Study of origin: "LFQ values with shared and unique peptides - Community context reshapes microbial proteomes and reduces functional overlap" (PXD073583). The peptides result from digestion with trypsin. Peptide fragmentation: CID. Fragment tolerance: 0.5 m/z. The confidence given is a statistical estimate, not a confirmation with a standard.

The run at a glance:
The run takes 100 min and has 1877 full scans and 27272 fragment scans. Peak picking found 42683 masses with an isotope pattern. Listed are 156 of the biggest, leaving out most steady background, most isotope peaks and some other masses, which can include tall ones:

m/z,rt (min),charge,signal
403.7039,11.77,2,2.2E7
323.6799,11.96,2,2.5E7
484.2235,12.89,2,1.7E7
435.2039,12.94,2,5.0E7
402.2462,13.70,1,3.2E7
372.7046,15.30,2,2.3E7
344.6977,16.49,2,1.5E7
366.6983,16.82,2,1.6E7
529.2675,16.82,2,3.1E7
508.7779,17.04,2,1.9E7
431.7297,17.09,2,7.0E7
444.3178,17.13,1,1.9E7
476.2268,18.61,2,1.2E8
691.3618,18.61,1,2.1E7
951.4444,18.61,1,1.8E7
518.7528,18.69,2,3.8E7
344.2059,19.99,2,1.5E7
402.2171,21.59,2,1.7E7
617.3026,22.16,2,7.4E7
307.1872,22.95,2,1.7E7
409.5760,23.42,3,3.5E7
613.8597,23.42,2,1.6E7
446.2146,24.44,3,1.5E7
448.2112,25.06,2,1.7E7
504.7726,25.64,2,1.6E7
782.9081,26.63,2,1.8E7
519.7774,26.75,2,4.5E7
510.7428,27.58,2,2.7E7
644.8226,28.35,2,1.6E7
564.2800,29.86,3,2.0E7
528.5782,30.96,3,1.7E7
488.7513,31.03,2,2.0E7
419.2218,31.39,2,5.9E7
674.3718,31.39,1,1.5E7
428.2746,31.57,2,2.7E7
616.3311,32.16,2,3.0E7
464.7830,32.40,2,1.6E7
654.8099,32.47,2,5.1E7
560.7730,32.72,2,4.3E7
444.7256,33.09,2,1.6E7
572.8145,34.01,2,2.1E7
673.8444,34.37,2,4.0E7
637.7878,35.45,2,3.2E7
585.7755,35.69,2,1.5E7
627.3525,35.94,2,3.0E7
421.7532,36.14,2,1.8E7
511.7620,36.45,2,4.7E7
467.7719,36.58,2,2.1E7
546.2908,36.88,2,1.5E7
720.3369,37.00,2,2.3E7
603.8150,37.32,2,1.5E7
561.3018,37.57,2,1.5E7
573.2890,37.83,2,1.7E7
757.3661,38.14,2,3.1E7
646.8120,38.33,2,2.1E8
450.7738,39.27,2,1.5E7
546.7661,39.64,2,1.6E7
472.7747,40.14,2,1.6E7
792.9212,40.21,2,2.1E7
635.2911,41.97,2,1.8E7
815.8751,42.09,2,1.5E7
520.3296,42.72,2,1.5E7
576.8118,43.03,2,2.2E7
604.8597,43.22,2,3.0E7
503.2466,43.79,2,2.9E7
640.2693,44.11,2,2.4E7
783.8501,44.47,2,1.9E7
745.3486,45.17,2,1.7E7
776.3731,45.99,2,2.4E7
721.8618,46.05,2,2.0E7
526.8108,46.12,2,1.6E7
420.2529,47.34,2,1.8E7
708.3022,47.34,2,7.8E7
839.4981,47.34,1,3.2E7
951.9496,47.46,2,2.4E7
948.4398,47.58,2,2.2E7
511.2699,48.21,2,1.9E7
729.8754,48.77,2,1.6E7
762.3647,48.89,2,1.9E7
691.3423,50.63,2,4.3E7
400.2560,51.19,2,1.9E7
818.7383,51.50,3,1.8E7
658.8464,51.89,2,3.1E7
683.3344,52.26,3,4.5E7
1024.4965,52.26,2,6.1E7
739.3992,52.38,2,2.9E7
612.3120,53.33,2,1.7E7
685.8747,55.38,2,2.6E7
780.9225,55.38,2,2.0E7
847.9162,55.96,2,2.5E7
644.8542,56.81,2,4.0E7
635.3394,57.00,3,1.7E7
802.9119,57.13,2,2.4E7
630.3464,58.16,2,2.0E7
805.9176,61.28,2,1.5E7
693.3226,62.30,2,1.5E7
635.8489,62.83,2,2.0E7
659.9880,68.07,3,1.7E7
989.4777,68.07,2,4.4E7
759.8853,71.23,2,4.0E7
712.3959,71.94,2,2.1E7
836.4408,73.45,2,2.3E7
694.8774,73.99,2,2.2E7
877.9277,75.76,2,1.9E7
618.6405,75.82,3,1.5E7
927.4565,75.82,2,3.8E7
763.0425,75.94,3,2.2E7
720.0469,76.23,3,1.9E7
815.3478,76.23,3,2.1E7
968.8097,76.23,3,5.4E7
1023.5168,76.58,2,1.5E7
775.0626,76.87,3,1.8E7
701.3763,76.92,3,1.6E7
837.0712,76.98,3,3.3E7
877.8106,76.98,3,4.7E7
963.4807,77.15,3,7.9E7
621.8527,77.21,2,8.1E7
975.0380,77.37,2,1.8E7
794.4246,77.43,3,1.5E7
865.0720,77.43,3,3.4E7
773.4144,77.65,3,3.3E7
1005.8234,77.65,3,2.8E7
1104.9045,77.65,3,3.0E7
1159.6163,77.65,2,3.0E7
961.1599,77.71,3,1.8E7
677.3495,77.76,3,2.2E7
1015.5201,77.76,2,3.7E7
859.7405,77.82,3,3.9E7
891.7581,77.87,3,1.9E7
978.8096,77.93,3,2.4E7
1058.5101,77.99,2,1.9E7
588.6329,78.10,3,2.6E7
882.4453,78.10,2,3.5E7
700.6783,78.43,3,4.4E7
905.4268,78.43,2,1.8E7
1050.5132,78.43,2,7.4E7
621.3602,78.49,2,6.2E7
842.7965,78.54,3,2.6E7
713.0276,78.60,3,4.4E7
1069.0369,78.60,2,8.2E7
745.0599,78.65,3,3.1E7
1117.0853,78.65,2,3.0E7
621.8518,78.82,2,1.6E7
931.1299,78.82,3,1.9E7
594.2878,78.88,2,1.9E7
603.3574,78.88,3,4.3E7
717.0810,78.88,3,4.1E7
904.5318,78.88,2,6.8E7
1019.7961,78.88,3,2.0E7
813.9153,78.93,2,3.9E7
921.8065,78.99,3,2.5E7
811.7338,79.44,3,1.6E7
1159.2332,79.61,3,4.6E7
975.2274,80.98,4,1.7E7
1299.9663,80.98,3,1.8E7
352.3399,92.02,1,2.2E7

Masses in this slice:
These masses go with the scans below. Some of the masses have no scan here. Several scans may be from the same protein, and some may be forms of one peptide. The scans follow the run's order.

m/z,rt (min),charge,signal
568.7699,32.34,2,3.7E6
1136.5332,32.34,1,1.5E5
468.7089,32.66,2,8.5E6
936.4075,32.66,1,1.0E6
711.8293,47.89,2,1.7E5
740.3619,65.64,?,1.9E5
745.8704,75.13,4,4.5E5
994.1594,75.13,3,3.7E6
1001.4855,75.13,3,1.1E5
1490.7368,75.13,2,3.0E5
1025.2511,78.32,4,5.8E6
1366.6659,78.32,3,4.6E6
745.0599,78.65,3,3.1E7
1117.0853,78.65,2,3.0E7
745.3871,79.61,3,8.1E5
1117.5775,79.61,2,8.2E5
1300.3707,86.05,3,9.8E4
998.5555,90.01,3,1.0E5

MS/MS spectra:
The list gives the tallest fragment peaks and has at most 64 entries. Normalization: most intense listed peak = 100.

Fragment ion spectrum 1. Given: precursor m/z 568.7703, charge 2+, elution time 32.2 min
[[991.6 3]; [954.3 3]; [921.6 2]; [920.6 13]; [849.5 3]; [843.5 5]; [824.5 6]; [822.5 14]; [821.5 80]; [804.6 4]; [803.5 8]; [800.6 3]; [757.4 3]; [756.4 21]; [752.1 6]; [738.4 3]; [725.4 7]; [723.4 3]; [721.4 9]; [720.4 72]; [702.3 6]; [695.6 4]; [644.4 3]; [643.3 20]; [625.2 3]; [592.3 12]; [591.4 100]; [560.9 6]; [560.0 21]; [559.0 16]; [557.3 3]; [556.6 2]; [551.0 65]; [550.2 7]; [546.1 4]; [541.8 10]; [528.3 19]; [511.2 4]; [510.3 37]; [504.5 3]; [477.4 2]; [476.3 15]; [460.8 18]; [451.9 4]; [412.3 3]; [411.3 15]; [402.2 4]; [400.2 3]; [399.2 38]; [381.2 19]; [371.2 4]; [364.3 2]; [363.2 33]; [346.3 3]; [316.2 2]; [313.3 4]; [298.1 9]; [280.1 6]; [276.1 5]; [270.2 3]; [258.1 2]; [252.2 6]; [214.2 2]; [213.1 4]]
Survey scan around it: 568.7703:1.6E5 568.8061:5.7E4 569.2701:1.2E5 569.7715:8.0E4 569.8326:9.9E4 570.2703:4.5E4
Best match: ESVTEDLSEK
P(correct): 99%
Runners-up: n/a
Protein: Zinc-ribbon domain-containing protein (SAMN02745229_02999, A0A1M6AQR2, Butyrivibrio fibrisolvens)
Ions assigned:
276.1	y2
363.2	y3
476.3	y4
591.4	y5
720.4	y6
821.5	y7
411.3	y7(2+)
920.6	y8
460.8	y8(2+)
316.2	b3
258.1	y2-H2O
346.3	y3-NH3
702.3	y6-H2O
803.5	y7-H2O
298.1	b3-H2O
399.2	b4-H2O
528.3	b5-H2O
643.3	b6-H2O
756.4	b7-H2O
843.5	b8-H2O
560.0	p-H2O(2+)
364.3	y3 iso1
400.2	b4-H2O iso1
477.4	y4 iso1
592.3	y5 iso1
644.4	b6-H2O iso1
721.4	y6 iso1
757.4	b7-H2O iso1
804.6	y7-H2O iso1
822.5	y7 iso1
921.6	y8 iso1

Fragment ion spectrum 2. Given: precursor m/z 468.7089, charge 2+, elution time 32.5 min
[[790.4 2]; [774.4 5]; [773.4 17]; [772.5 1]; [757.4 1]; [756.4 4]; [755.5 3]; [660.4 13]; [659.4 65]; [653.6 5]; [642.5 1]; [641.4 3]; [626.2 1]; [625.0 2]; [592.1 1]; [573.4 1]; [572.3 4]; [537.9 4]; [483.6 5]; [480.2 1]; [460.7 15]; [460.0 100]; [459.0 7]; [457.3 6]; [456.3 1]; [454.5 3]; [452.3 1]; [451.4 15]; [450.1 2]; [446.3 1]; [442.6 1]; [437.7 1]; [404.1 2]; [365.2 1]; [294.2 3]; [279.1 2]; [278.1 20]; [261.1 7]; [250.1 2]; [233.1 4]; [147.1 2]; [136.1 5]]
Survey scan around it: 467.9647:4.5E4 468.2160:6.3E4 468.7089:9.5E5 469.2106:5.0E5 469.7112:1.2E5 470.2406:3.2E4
Best match: YNSDYFK
P(correct): 99%
Runners-up: n/a
Protein: Zinc-ribbon domain-containing protein (SAMN02745229_02999, A0A1M6AQR2, Butyrivibrio fibrisolvens)
Ions assigned:
147.1	y1
294.2	y2
457.3	y3
572.3	y4
659.4	y5
773.4	y6
278.1	b2
480.2	b4
641.4	y5-H2O
755.5	y6-H2O
756.4	y6-NH3
261.1	b2-NH3
460.0	p-H2O(2+)
573.4	y4 iso1
642.5	y5-H2O iso1
660.4	y5 iso1
757.4	y6-NH3 iso1
774.4	y6 iso1

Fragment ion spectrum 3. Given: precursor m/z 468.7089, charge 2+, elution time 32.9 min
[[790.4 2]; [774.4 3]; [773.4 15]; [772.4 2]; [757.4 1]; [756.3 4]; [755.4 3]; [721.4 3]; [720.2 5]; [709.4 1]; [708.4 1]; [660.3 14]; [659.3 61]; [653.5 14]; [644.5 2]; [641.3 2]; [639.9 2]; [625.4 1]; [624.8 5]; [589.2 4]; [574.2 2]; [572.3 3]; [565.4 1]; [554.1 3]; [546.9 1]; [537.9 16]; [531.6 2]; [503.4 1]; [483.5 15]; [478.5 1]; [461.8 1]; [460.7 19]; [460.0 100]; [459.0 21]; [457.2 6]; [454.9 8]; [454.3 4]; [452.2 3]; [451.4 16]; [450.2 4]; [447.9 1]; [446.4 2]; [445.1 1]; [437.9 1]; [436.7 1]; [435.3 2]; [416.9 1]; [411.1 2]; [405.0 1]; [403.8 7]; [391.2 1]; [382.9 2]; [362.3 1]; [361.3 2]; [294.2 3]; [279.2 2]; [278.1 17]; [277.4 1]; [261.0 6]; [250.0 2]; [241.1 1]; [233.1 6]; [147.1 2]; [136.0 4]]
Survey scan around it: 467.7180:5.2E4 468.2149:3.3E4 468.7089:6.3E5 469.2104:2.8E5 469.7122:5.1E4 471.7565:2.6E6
Same precursor as scan 2 and at about the same time. Shared peaks include scan 2's b2, y2, y3, y4, y5 and y6.
Best match: YNSDYFK
P(correct): 99%
Runners-up: n/a
Protein: Zinc-ribbon domain-containing protein (SAMN02745229_02999, A0A1M6AQR2, Butyrivibrio fibrisolvens)
Ions assigned:
294.2	y2
457.2	y3
572.3	y4
659.3	y5
773.4	y6
278.1	b2
790.4	b6
641.3	y5-H2O
755.4	y6-H2O
756.3	y6-NH3
261.0	b2-NH3
460.0	p-H2O(2+)
460.7	p-NH3(2+)
660.3	y5 iso1
757.4	y6-NH3 iso1
774.4	y6 iso1

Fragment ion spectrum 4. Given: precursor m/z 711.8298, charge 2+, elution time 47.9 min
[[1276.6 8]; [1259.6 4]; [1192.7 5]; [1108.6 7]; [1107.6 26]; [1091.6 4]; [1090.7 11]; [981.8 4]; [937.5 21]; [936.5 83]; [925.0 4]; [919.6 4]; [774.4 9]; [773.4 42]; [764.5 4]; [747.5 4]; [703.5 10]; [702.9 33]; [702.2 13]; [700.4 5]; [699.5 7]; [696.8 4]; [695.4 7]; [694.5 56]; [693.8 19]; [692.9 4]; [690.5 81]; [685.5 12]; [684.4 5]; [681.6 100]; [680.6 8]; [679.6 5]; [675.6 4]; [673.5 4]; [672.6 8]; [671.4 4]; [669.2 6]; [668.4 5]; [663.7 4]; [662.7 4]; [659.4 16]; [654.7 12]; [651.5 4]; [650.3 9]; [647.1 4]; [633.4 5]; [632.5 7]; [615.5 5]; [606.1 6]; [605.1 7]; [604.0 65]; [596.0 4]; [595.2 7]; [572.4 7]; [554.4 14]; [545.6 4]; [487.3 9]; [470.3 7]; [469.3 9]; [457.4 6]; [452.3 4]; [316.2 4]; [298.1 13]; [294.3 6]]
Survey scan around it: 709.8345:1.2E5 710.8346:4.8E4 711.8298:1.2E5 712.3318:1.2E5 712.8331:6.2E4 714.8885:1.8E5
Compared with scan 2, the neutral mass is about 486.24 Da heavier. Recurring here: that scan's y2, y3, y4, y5 and y6. Moved by the same mass: that scan's b2 to 764.5 (b6 here).
Best match: DTVK[Carbamyl]YNSDYFK
P(correct): 90%
Runners-up: n/a
Protein: Zinc-ribbon domain-containing protein (SAMN02745229_02999, A0A1M6AQR2, Butyrivibrio fibrisolvens)
Ions assigned:
294.3	y2
457.4	y3
572.4	y4
659.4	y5
773.4	y6
936.5	y7
1107.6	y8
604.0	y9(2+)
654.7	y10(2+)
316.2	b3
487.3	b4
650.3	b5
764.5	b6
1276.6	b10
298.1	b3-H2O
469.3	b4-H2O
632.5	b5-H2O
747.5	b6-NH3
1259.6	b10-NH3
554.4	y8(2+) or y4-H2O
702.9	p-H2O(2+)
774.4	y6 iso1
937.5	y7 iso1
1108.6	y8 iso1

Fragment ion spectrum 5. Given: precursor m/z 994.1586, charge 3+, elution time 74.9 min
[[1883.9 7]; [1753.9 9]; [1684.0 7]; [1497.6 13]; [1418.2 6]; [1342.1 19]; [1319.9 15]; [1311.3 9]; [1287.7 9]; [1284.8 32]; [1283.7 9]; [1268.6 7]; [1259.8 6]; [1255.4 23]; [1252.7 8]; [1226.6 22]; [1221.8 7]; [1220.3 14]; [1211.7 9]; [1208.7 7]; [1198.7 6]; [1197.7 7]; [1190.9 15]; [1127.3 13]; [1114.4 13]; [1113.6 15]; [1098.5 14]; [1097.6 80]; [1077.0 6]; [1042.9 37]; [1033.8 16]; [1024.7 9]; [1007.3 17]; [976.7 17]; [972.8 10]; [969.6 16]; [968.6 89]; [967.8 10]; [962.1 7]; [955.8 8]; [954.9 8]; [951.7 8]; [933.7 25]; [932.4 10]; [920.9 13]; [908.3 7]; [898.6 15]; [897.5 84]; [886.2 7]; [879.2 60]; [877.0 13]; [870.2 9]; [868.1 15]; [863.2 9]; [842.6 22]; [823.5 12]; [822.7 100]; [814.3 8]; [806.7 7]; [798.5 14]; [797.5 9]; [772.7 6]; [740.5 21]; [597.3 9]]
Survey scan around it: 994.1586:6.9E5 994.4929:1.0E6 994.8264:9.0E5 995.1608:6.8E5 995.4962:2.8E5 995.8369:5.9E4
Best match: APEVAETVDNTVGTIDASIEAPQAEEPVK
P(correct): 90%
Runners-up: n/a
Protein: Zinc-ribbon domain-containing protein (SAMN02745229_02999, A0A1M6AQR2, Butyrivibrio fibrisolvens)
Ions assigned:
897.5	y8
968.6	y9
1097.6	y10
1342.1	y26(2+)
597.3	b6
797.5	b8
1226.6	b12
1283.7	b13
1497.6	b15
1684.0	b17
842.6	b17(2+)
886.2	b18(2+)
1883.9	b19
1007.3	b20(2+)
1042.9	b21(2+)
1190.9	b24(2+)
1255.4	b25(2+)
1319.9	b26(2+)
951.7	y9-NH3
1208.7	b12-H2O
740.5	b15-H2O(2+)
877.0	b18-H2O(2+)
933.7	b19-H2O(2+)
898.6	y8 iso1
969.6	y9 iso1
1098.5	y10 iso1

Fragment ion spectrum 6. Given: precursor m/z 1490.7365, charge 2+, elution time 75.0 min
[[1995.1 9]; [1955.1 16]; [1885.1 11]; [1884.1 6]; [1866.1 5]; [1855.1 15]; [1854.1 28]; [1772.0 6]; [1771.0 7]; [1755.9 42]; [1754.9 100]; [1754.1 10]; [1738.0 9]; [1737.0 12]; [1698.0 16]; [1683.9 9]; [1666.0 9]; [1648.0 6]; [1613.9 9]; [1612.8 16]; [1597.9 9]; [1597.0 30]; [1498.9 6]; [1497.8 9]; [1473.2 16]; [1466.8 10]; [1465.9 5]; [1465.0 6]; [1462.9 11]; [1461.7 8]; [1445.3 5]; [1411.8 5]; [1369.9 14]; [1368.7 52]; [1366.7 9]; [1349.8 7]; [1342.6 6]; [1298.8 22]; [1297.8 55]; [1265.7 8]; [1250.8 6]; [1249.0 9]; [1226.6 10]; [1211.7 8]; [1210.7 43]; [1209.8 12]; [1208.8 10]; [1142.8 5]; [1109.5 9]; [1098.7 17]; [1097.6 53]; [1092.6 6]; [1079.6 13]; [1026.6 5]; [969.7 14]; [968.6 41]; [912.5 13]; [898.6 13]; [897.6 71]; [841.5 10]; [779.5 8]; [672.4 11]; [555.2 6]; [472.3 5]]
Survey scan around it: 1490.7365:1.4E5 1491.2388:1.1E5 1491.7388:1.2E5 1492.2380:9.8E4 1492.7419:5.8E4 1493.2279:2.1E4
The same neutral mass as scan 5, at another charge and at about the same time. The peaks in common include scan 5's b12, b15, b17, b19, y8, y9 and y10.
Best match: APEVAETVDNTVGTIDASIEAPQAEEPVK
P(correct): 99%
Runners-up: n/a
Protein: Zinc-ribbon domain-containing protein (SAMN02745229_02999, A0A1M6AQR2, Butyrivibrio fibrisolvens)
Ions assigned:
472.3	y4
672.4	y6
897.6	y8
968.6	y9
1097.6	y10
1210.7	y11
1297.8	y12
1368.7	y13
1597.0	y15
1698.0	y16
1754.9	y17
1854.1	y18
1955.1	y19
1092.6	y21(2+)
912.5	b9
1026.6	b10
1226.6	b12
1497.8	b15
1612.8	b16
1683.9	b17
1771.0	b18
1884.1	b19
1079.6	y10-H2O
1466.8	y14-NH3
1737.0	y17-H2O
779.5	b8-H2O
1109.5	b11-H2O
1208.8	b12-H2O
1265.7	b13-H2O
1366.7	b14-H2O
1666.0	b17-H2O
1866.1	b19-H2O
1995.1	b20-H2O
898.6	y8 iso1
969.7	y9 iso1
1098.7	y10 iso1
1211.7	y11 iso1
1298.8	y12 iso1
1369.9	y13 iso1
1498.9	b15 iso1
1597.9	y15 iso1
1613.9	b16 iso1
1755.9	y17 iso1
1772.0	b18 iso1
1855.1	y18 iso1

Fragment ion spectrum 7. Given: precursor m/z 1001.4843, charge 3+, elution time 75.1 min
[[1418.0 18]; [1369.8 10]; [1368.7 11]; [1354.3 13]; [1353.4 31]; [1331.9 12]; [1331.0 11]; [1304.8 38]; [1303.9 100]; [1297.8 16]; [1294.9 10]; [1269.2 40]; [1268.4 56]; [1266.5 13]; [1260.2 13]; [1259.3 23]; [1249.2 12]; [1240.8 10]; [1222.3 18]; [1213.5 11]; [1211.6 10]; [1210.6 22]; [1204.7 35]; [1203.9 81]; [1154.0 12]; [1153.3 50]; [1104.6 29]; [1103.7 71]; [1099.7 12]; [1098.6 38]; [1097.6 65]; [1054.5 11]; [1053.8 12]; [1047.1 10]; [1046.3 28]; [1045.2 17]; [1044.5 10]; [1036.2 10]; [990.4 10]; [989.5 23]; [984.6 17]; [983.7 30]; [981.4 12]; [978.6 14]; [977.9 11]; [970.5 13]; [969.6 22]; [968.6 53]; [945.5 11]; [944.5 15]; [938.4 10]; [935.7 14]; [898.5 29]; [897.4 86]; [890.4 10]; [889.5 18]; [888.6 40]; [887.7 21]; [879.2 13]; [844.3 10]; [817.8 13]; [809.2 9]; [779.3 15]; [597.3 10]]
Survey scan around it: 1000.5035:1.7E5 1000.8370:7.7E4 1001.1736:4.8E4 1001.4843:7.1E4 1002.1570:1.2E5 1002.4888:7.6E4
Against scan 6, this peptide measures about 21.97 Da heavier. Shared peaks include that scan's y8, y9, y10, y11, y12 and y13. Moved by the same mass, divided by the ion's charge: that scan's y21(2+) to 1103.7.
Best match: APEVAETVDNTVGTIDASIEAPQAEEPVK with a sodium ion in place of a proton (+21.982 Da) (unlocalised)
P(correct): 90%
Runners-up: n/a
Protein: Zinc-ribbon domain-containing protein (SAMN02745229_02999, A0A1M6AQR2, Butyrivibrio fibrisolvens)
Ions assigned:
897.4	y8
968.6	y9
1097.6	y10
1210.6	y11
1297.8	y12
1368.7	y13
938.4	y18(2+)
989.5	y19(2+)
1046.3	y20(2+)
1103.7	y21(2+)
1153.3	y22(2+)
1203.9	y23(2+)
1268.4	y24(2+)
1303.9	y25(2+)
1353.4	y26(2+)
1418.0	y27(2+)
597.3	b6
817.8	b16(2+)
1053.8	b21(2+)
1331.0	b26(2+)
1266.5	b25(2+) or b13-NH3
898.5	y8 iso1
969.6	y9 iso1
1098.6	y10 iso1
1211.6	y11 iso1
1369.8	y13 iso1

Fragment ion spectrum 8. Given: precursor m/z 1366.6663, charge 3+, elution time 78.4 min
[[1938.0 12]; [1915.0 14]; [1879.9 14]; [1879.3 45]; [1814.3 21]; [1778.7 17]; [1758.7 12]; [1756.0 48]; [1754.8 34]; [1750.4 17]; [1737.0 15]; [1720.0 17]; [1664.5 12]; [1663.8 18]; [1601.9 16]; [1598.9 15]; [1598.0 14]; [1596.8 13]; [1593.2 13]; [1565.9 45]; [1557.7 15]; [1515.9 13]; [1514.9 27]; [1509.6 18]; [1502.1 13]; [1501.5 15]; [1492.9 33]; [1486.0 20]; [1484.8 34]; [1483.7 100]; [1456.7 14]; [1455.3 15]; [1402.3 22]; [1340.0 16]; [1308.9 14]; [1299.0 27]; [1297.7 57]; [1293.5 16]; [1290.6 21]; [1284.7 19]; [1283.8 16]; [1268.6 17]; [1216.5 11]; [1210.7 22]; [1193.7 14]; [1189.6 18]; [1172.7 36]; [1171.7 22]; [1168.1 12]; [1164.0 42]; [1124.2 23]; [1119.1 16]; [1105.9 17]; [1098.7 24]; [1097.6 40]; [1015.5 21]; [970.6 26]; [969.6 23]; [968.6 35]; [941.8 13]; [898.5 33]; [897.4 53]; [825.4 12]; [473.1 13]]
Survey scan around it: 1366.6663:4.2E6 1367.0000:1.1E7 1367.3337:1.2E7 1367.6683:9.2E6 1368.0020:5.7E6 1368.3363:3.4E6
Relative to scan 6, the neutral mass is about 1117.52 Da heavier. Recurring here: that scan's y8, y9, y10, y11, y12, y15 and y17.
Best match: ESVTEDLSEKAPEVAETVDNTVGTIDASIEAPQAEEPVK
P(correct): 90%
Runners-up: n/a
Protein: Zinc-ribbon domain-containing protein (SAMN02745229_02999, A0A1M6AQR2, Butyrivibrio fibrisolvens)
Ions assigned:
897.4	y8
968.6	y9
1097.6	y10
1210.7	y11
1297.7	y12
1483.7	y14
1596.8	y15
1754.8	y17
1455.3	y28(2+)
1189.6	b11
1514.9	b14
1915.0	b18
1015.5	b19(2+)
1172.7	b22(2+)
1501.5	b29(2+)
1565.9	b30(2+)
1814.3	b35(2+)
1193.7	y11-NH3
1737.0	y17-H2O
1283.8	y25-H2O(2+)
1171.7	b11-H2O
898.5	y8 iso1
969.6	y9 iso1
1098.7	y10 iso1
1484.8	y14 iso1
1515.9	b14 iso1

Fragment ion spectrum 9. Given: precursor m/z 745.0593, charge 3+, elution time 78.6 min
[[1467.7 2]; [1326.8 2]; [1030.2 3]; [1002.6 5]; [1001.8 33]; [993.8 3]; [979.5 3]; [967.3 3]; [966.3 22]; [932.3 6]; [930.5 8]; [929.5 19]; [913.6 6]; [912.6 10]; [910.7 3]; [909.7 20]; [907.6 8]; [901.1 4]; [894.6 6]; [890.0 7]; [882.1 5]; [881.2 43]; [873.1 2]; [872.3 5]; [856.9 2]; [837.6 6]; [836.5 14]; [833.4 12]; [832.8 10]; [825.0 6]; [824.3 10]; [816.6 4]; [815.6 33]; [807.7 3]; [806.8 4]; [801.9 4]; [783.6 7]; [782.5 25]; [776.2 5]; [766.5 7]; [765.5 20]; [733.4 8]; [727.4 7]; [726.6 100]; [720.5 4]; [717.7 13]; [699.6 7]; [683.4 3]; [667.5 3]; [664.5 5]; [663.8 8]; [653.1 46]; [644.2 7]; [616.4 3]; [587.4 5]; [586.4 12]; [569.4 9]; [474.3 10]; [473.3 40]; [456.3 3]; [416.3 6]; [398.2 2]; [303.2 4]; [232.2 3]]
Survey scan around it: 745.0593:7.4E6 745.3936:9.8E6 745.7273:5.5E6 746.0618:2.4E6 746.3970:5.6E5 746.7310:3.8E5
Best match: LDNLLNVFPDNAASYLGLAGR
P(correct): 99%
Runners-up: n/a
Protein: Zinc-ribbon domain-containing protein (SAMN02745229_02999, A0A1M6AQR2, Butyrivibrio fibrisolvens)
Ions assigned:
232.2	y2
303.2	y3
416.3	y4
473.3	y5
586.4	y6
836.5	y8
907.6	y9
653.1	y13(2+)
726.6	y14(2+)
776.2	y15(2+)
833.4	y16(2+)
569.4	b5
683.4	b6
782.5	b7
929.5	b8
1326.8	b12
663.8	b12(2+)
699.6	b13(2+)
881.2	b16(2+)
909.7	b17(2+)
966.3	b18(2+)
1001.8	b19(2+)
1030.2	b20(2+)
398.2	y4-H2O
765.5	b7-NH3
912.6	b8-NH3
1467.7	b14-NH3
815.6	b15-H2O(2+)
717.7	y14-H2O(2+) or y14-NH3(2+)
474.3	y5 iso1
587.4	y6 iso1
766.5	b7-NH3 iso1
783.6	b7 iso1
837.6	y8 iso1
913.6	b8-NH3 iso1
930.5	b8 iso1

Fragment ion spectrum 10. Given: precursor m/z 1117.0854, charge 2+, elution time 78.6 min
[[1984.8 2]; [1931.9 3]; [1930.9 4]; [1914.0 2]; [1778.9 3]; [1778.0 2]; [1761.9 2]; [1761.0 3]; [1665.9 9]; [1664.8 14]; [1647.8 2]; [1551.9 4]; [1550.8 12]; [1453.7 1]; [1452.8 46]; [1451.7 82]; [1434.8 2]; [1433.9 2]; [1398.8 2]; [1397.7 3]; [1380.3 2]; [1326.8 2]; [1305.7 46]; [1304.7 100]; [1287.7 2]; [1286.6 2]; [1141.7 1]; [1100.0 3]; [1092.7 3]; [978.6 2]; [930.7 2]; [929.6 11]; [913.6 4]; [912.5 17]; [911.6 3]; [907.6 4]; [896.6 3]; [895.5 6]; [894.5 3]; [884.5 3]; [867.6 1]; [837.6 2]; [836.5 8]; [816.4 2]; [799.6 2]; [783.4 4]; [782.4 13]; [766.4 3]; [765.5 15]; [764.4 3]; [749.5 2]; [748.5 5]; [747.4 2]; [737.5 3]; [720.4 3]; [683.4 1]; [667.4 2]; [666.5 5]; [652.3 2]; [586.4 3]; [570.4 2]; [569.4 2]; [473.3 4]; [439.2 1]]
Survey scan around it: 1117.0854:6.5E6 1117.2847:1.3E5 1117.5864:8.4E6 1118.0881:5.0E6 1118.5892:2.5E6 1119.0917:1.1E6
Same neutral mass as scan 9, at another charge and at about the same time. Shared peaks include scan 9's b6, b7, b8, y5, y6, y8 and y9.
Best match: LDNLLNVFPDNAASYLGLAGR
P(correct): 99%
Runners-up: n/a
Protein: Zinc-ribbon domain-containing protein (SAMN02745229_02999, A0A1M6AQR2, Butyrivibrio fibrisolvens)
Ions assigned:
473.3	y5
586.4	y6
749.5	y7
836.5	y8
907.6	y9
1092.7	y11
1304.7	y13
1451.7	y14
1550.8	y15
1664.8	y16
683.4	b6
782.4	b7
929.6	b8
1141.7	b10
1397.7	b13
1930.9	b18
1286.6	y13-H2O
439.2	b4-NH3
666.5	b6-NH3
764.4	b7-H2O
765.5	b7-NH3
911.6	b8-H2O
912.5	b8-NH3
1914.0	b18-NH3
667.4	b6-NH3 iso1
766.4	b7-NH3 iso1
783.4	b7 iso1
837.6	y8 iso1
913.6	b8-NH3 iso1
930.7	b8 iso1
1305.7	y13 iso1
1398.8	b13 iso1
1452.8	y14 iso1
1551.9	y15 iso1
1665.9	y16 iso1
1931.9	b18 iso1

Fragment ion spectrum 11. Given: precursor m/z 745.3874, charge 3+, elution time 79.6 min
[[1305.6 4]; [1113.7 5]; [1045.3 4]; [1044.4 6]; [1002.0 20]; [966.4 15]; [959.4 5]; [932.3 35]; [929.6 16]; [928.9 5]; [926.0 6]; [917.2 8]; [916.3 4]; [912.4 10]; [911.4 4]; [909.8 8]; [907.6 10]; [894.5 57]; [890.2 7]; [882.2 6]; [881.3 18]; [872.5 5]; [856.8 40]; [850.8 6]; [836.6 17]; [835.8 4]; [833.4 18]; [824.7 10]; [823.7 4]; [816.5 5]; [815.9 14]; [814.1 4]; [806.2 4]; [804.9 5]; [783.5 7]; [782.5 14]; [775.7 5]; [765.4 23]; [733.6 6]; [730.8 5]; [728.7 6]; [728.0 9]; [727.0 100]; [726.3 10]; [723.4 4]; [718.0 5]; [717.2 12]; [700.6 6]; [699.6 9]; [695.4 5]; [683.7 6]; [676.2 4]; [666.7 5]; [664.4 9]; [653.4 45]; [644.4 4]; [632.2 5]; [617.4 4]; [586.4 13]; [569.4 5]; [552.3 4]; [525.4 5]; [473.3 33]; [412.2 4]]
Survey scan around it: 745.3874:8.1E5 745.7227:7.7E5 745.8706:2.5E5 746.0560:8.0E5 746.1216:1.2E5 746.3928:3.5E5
Relative to scan 10, the neutral mass is about 0.98 Da heavier. Recurring here: that scan's b7, b8, y5, y6, y8 and y9.
Best match: LDNLLNVFPDN[Deamidated]AASYLGLAGR
P(correct): 85%
Runners-up: n/a
Protein: Zinc-ribbon domain-containing protein (SAMN02745229_02999, A0A1M6AQR2, Butyrivibrio fibrisolvens)
Ions assigned:
473.3	y5
586.4	y6
836.6	y8
907.6	y9
1305.6	y13
653.4	y13(2+)
727.0	y14(2+)
833.4	y16(2+)
890.2	y17(2+)
782.5	b7
929.6	b8
664.4	b12(2+)
966.4	b18(2+)
1002.0	b19(2+)
765.4	b7-NH3
815.9	b15-H2O(2+)
872.5	b16-H2O(2+)
824.7	y16-H2O(2+) or b15(2+)
783.5	b7 iso1

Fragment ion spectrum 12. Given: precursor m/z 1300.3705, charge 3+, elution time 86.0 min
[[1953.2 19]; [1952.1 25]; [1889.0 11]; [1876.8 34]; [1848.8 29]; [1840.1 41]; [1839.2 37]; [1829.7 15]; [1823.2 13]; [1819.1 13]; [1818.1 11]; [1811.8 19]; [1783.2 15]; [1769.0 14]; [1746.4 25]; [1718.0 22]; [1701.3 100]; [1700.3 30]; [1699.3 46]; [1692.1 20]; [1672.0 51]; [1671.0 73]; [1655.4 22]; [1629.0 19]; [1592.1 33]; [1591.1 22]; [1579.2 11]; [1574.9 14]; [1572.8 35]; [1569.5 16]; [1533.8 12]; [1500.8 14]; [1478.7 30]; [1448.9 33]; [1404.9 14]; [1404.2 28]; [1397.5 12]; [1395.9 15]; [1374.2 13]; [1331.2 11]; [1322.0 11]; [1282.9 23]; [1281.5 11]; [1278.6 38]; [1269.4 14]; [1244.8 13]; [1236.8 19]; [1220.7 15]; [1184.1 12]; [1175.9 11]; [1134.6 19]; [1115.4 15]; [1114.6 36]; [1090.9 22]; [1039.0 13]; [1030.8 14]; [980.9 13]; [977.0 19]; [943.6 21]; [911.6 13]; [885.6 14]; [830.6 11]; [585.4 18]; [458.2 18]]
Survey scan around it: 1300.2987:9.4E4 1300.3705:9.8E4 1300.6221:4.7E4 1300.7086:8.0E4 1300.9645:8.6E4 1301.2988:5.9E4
Best match: ALELAPFGYFYSVLVFQ[Deamidated]LPMMYLIFIIQSIIEK at M+1
P(correct): 85%
Runners-up: n/a
Protein: Zinc-ribbon domain-containing protein (SAMN02745229_02999, A0A1M6AQR2, Butyrivibrio fibrisolvens)
Ions assigned:
830.6	y7
943.6	y8
1090.9	y9
1839.2	y15
1952.1	y16
977.0	y16(2+)
1114.6	y18(2+)
1220.7	y20(2+)
1579.2	y26(2+)
1701.3	y28(2+)
1671.0	b15
1818.1	b16
1030.8	b18(2+)
1404.9	b24(2+)
1478.7	b25(2+)
1655.4	b28(2+)
1699.3	b29(2+)
1876.8	b32(2+)
1692.1	y28-H2O(2+)
1848.8	y31-H2O(2+)
1282.9	b22-H2O(2+)
1244.8	a11
1672.0	b15 iso1
1819.1	b16 iso1
1840.1	y15 iso1
1953.2	y16 iso1

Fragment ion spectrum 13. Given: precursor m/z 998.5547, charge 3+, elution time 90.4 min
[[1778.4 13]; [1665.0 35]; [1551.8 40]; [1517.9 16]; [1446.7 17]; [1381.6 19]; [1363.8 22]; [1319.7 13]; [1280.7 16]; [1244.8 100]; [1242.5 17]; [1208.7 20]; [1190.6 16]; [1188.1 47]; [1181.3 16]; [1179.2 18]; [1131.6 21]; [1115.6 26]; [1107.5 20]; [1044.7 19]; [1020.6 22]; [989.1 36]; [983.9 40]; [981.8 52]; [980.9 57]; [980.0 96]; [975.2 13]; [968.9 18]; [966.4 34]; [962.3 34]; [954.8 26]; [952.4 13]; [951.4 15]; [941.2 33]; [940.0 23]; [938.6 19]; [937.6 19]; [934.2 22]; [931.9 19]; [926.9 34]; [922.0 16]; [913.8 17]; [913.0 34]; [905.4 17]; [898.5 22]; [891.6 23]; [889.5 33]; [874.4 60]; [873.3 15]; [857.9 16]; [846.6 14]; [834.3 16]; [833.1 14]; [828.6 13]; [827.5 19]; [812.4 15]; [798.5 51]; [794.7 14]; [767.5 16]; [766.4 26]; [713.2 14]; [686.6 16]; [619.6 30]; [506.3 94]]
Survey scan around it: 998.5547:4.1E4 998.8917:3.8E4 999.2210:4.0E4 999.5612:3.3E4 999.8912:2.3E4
Best match: LSTIVEVFMFITGILLTAMFFLPVYK
P(correct): 99%
Runners-up: n/a
Protein: Zinc-ribbon domain-containing protein (SAMN02745229_02999, A0A1M6AQR2, Butyrivibrio fibrisolvens)
Ions assigned:
506.3	y4
619.6	y5
766.4	y6
1115.6	y9
857.9	y15(2+)
1020.6	b9
1280.7	b11
1381.6	b12
1551.8	b14
1665.0	b15
833.1	b15(2+)
940.0	b17(2+)
1188.1	b21(2+)
1244.8	b22(2+)
1179.2	b21-H2O(2+)
889.5	b8 or b16(2+)
1044.7	y8 or y18-NH3(2+)
767.5	y6 iso1

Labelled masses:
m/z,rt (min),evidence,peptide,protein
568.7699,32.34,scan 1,ESVTEDLSEK,Zinc-ribbon domain-containing protein (A0A1M6AQR2)
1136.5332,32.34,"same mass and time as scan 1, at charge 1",ESVTEDLSEK,Zinc-ribbon domain-containing protein (A0A1M6AQR2)
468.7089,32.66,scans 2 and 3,YNSDYFK,Zinc-ribbon domain-containing protein (A0A1M6AQR2)
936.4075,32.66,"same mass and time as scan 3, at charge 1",YNSDYFK,Zinc-ribbon domain-containing protein (A0A1M6AQR2)
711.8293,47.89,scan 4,DTVK[Carbamyl]YNSDYFK,Zinc-ribbon domain-containing protein (A0A1M6AQR2)
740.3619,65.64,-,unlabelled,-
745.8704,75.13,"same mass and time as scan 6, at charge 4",APEVAETVDNTVGTIDASIEAPQAEEPVK,Zinc-ribbon domain-containing protein (A0A1M6AQR2)
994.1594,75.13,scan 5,APEVAETVDNTVGTIDASIEAPQAEEPVK,Zinc-ribbon domain-containing protein (A0A1M6AQR2)
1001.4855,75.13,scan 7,"APEVAETVDNTVGTIDASIEAPQAEEPVK, carrying a sodium ion in place of a proton (+21.982 Da) at an undetermined site",Zinc-ribbon domain-containing protein (A0A1M6AQR2)
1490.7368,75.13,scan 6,APEVAETVDNTVGTIDASIEAPQAEEPVK,Zinc-ribbon domain-containing protein (A0A1M6AQR2)
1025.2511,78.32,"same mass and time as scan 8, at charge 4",ESVTEDLSEKAPEVAETVDNTVGTIDASIEAPQAEEPVK,Zinc-ribbon domain-containing protein (A0A1M6AQR2)
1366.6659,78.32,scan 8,ESVTEDLSEKAPEVAETVDNTVGTIDASIEAPQAEEPVK,Zinc-ribbon domain-containing protein (A0A1M6AQR2)
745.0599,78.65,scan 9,LDNLLNVFPDNAASYLGLAGR,Zinc-ribbon domain-containing protein (A0A1M6AQR2)
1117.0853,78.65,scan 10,LDNLLNVFPDNAASYLGLAGR,Zinc-ribbon domain-containing protein (A0A1M6AQR2)
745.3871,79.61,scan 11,LDNLLNVFPDN[Deamidated]AASYLGLAGR,Zinc-ribbon domain-containing protein (A0A1M6AQR2)
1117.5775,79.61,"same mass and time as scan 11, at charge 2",LDNLLNVFPDN[Deamidated]AASYLGLAGR,Zinc-ribbon domain-containing protein (A0A1M6AQR2)
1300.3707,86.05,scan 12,ALELAPFGYFYSVLVFQ[Deamidated]LPMMYLIFIIQSIIEK at M+1,Zinc-ribbon domain-containing protein (A0A1M6AQR2)
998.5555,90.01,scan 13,LSTIVEVFMFITGILLTAMFFLPVYK,Zinc-ribbon domain-containing protein (A0A1M6AQR2)

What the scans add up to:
- Scans 1, 2, 3, 4, 5, 6, 7, 8, 9, 10, 11, 12 and 13: 8 peptides of Zinc-ribbon domain-containing protein (SAMN02745229_02999, A0A1M6AQR2, Butyrivibrio fibrisolvens). These scans cover residues 23-80, 143-175 and 346-384 of its 412 residues.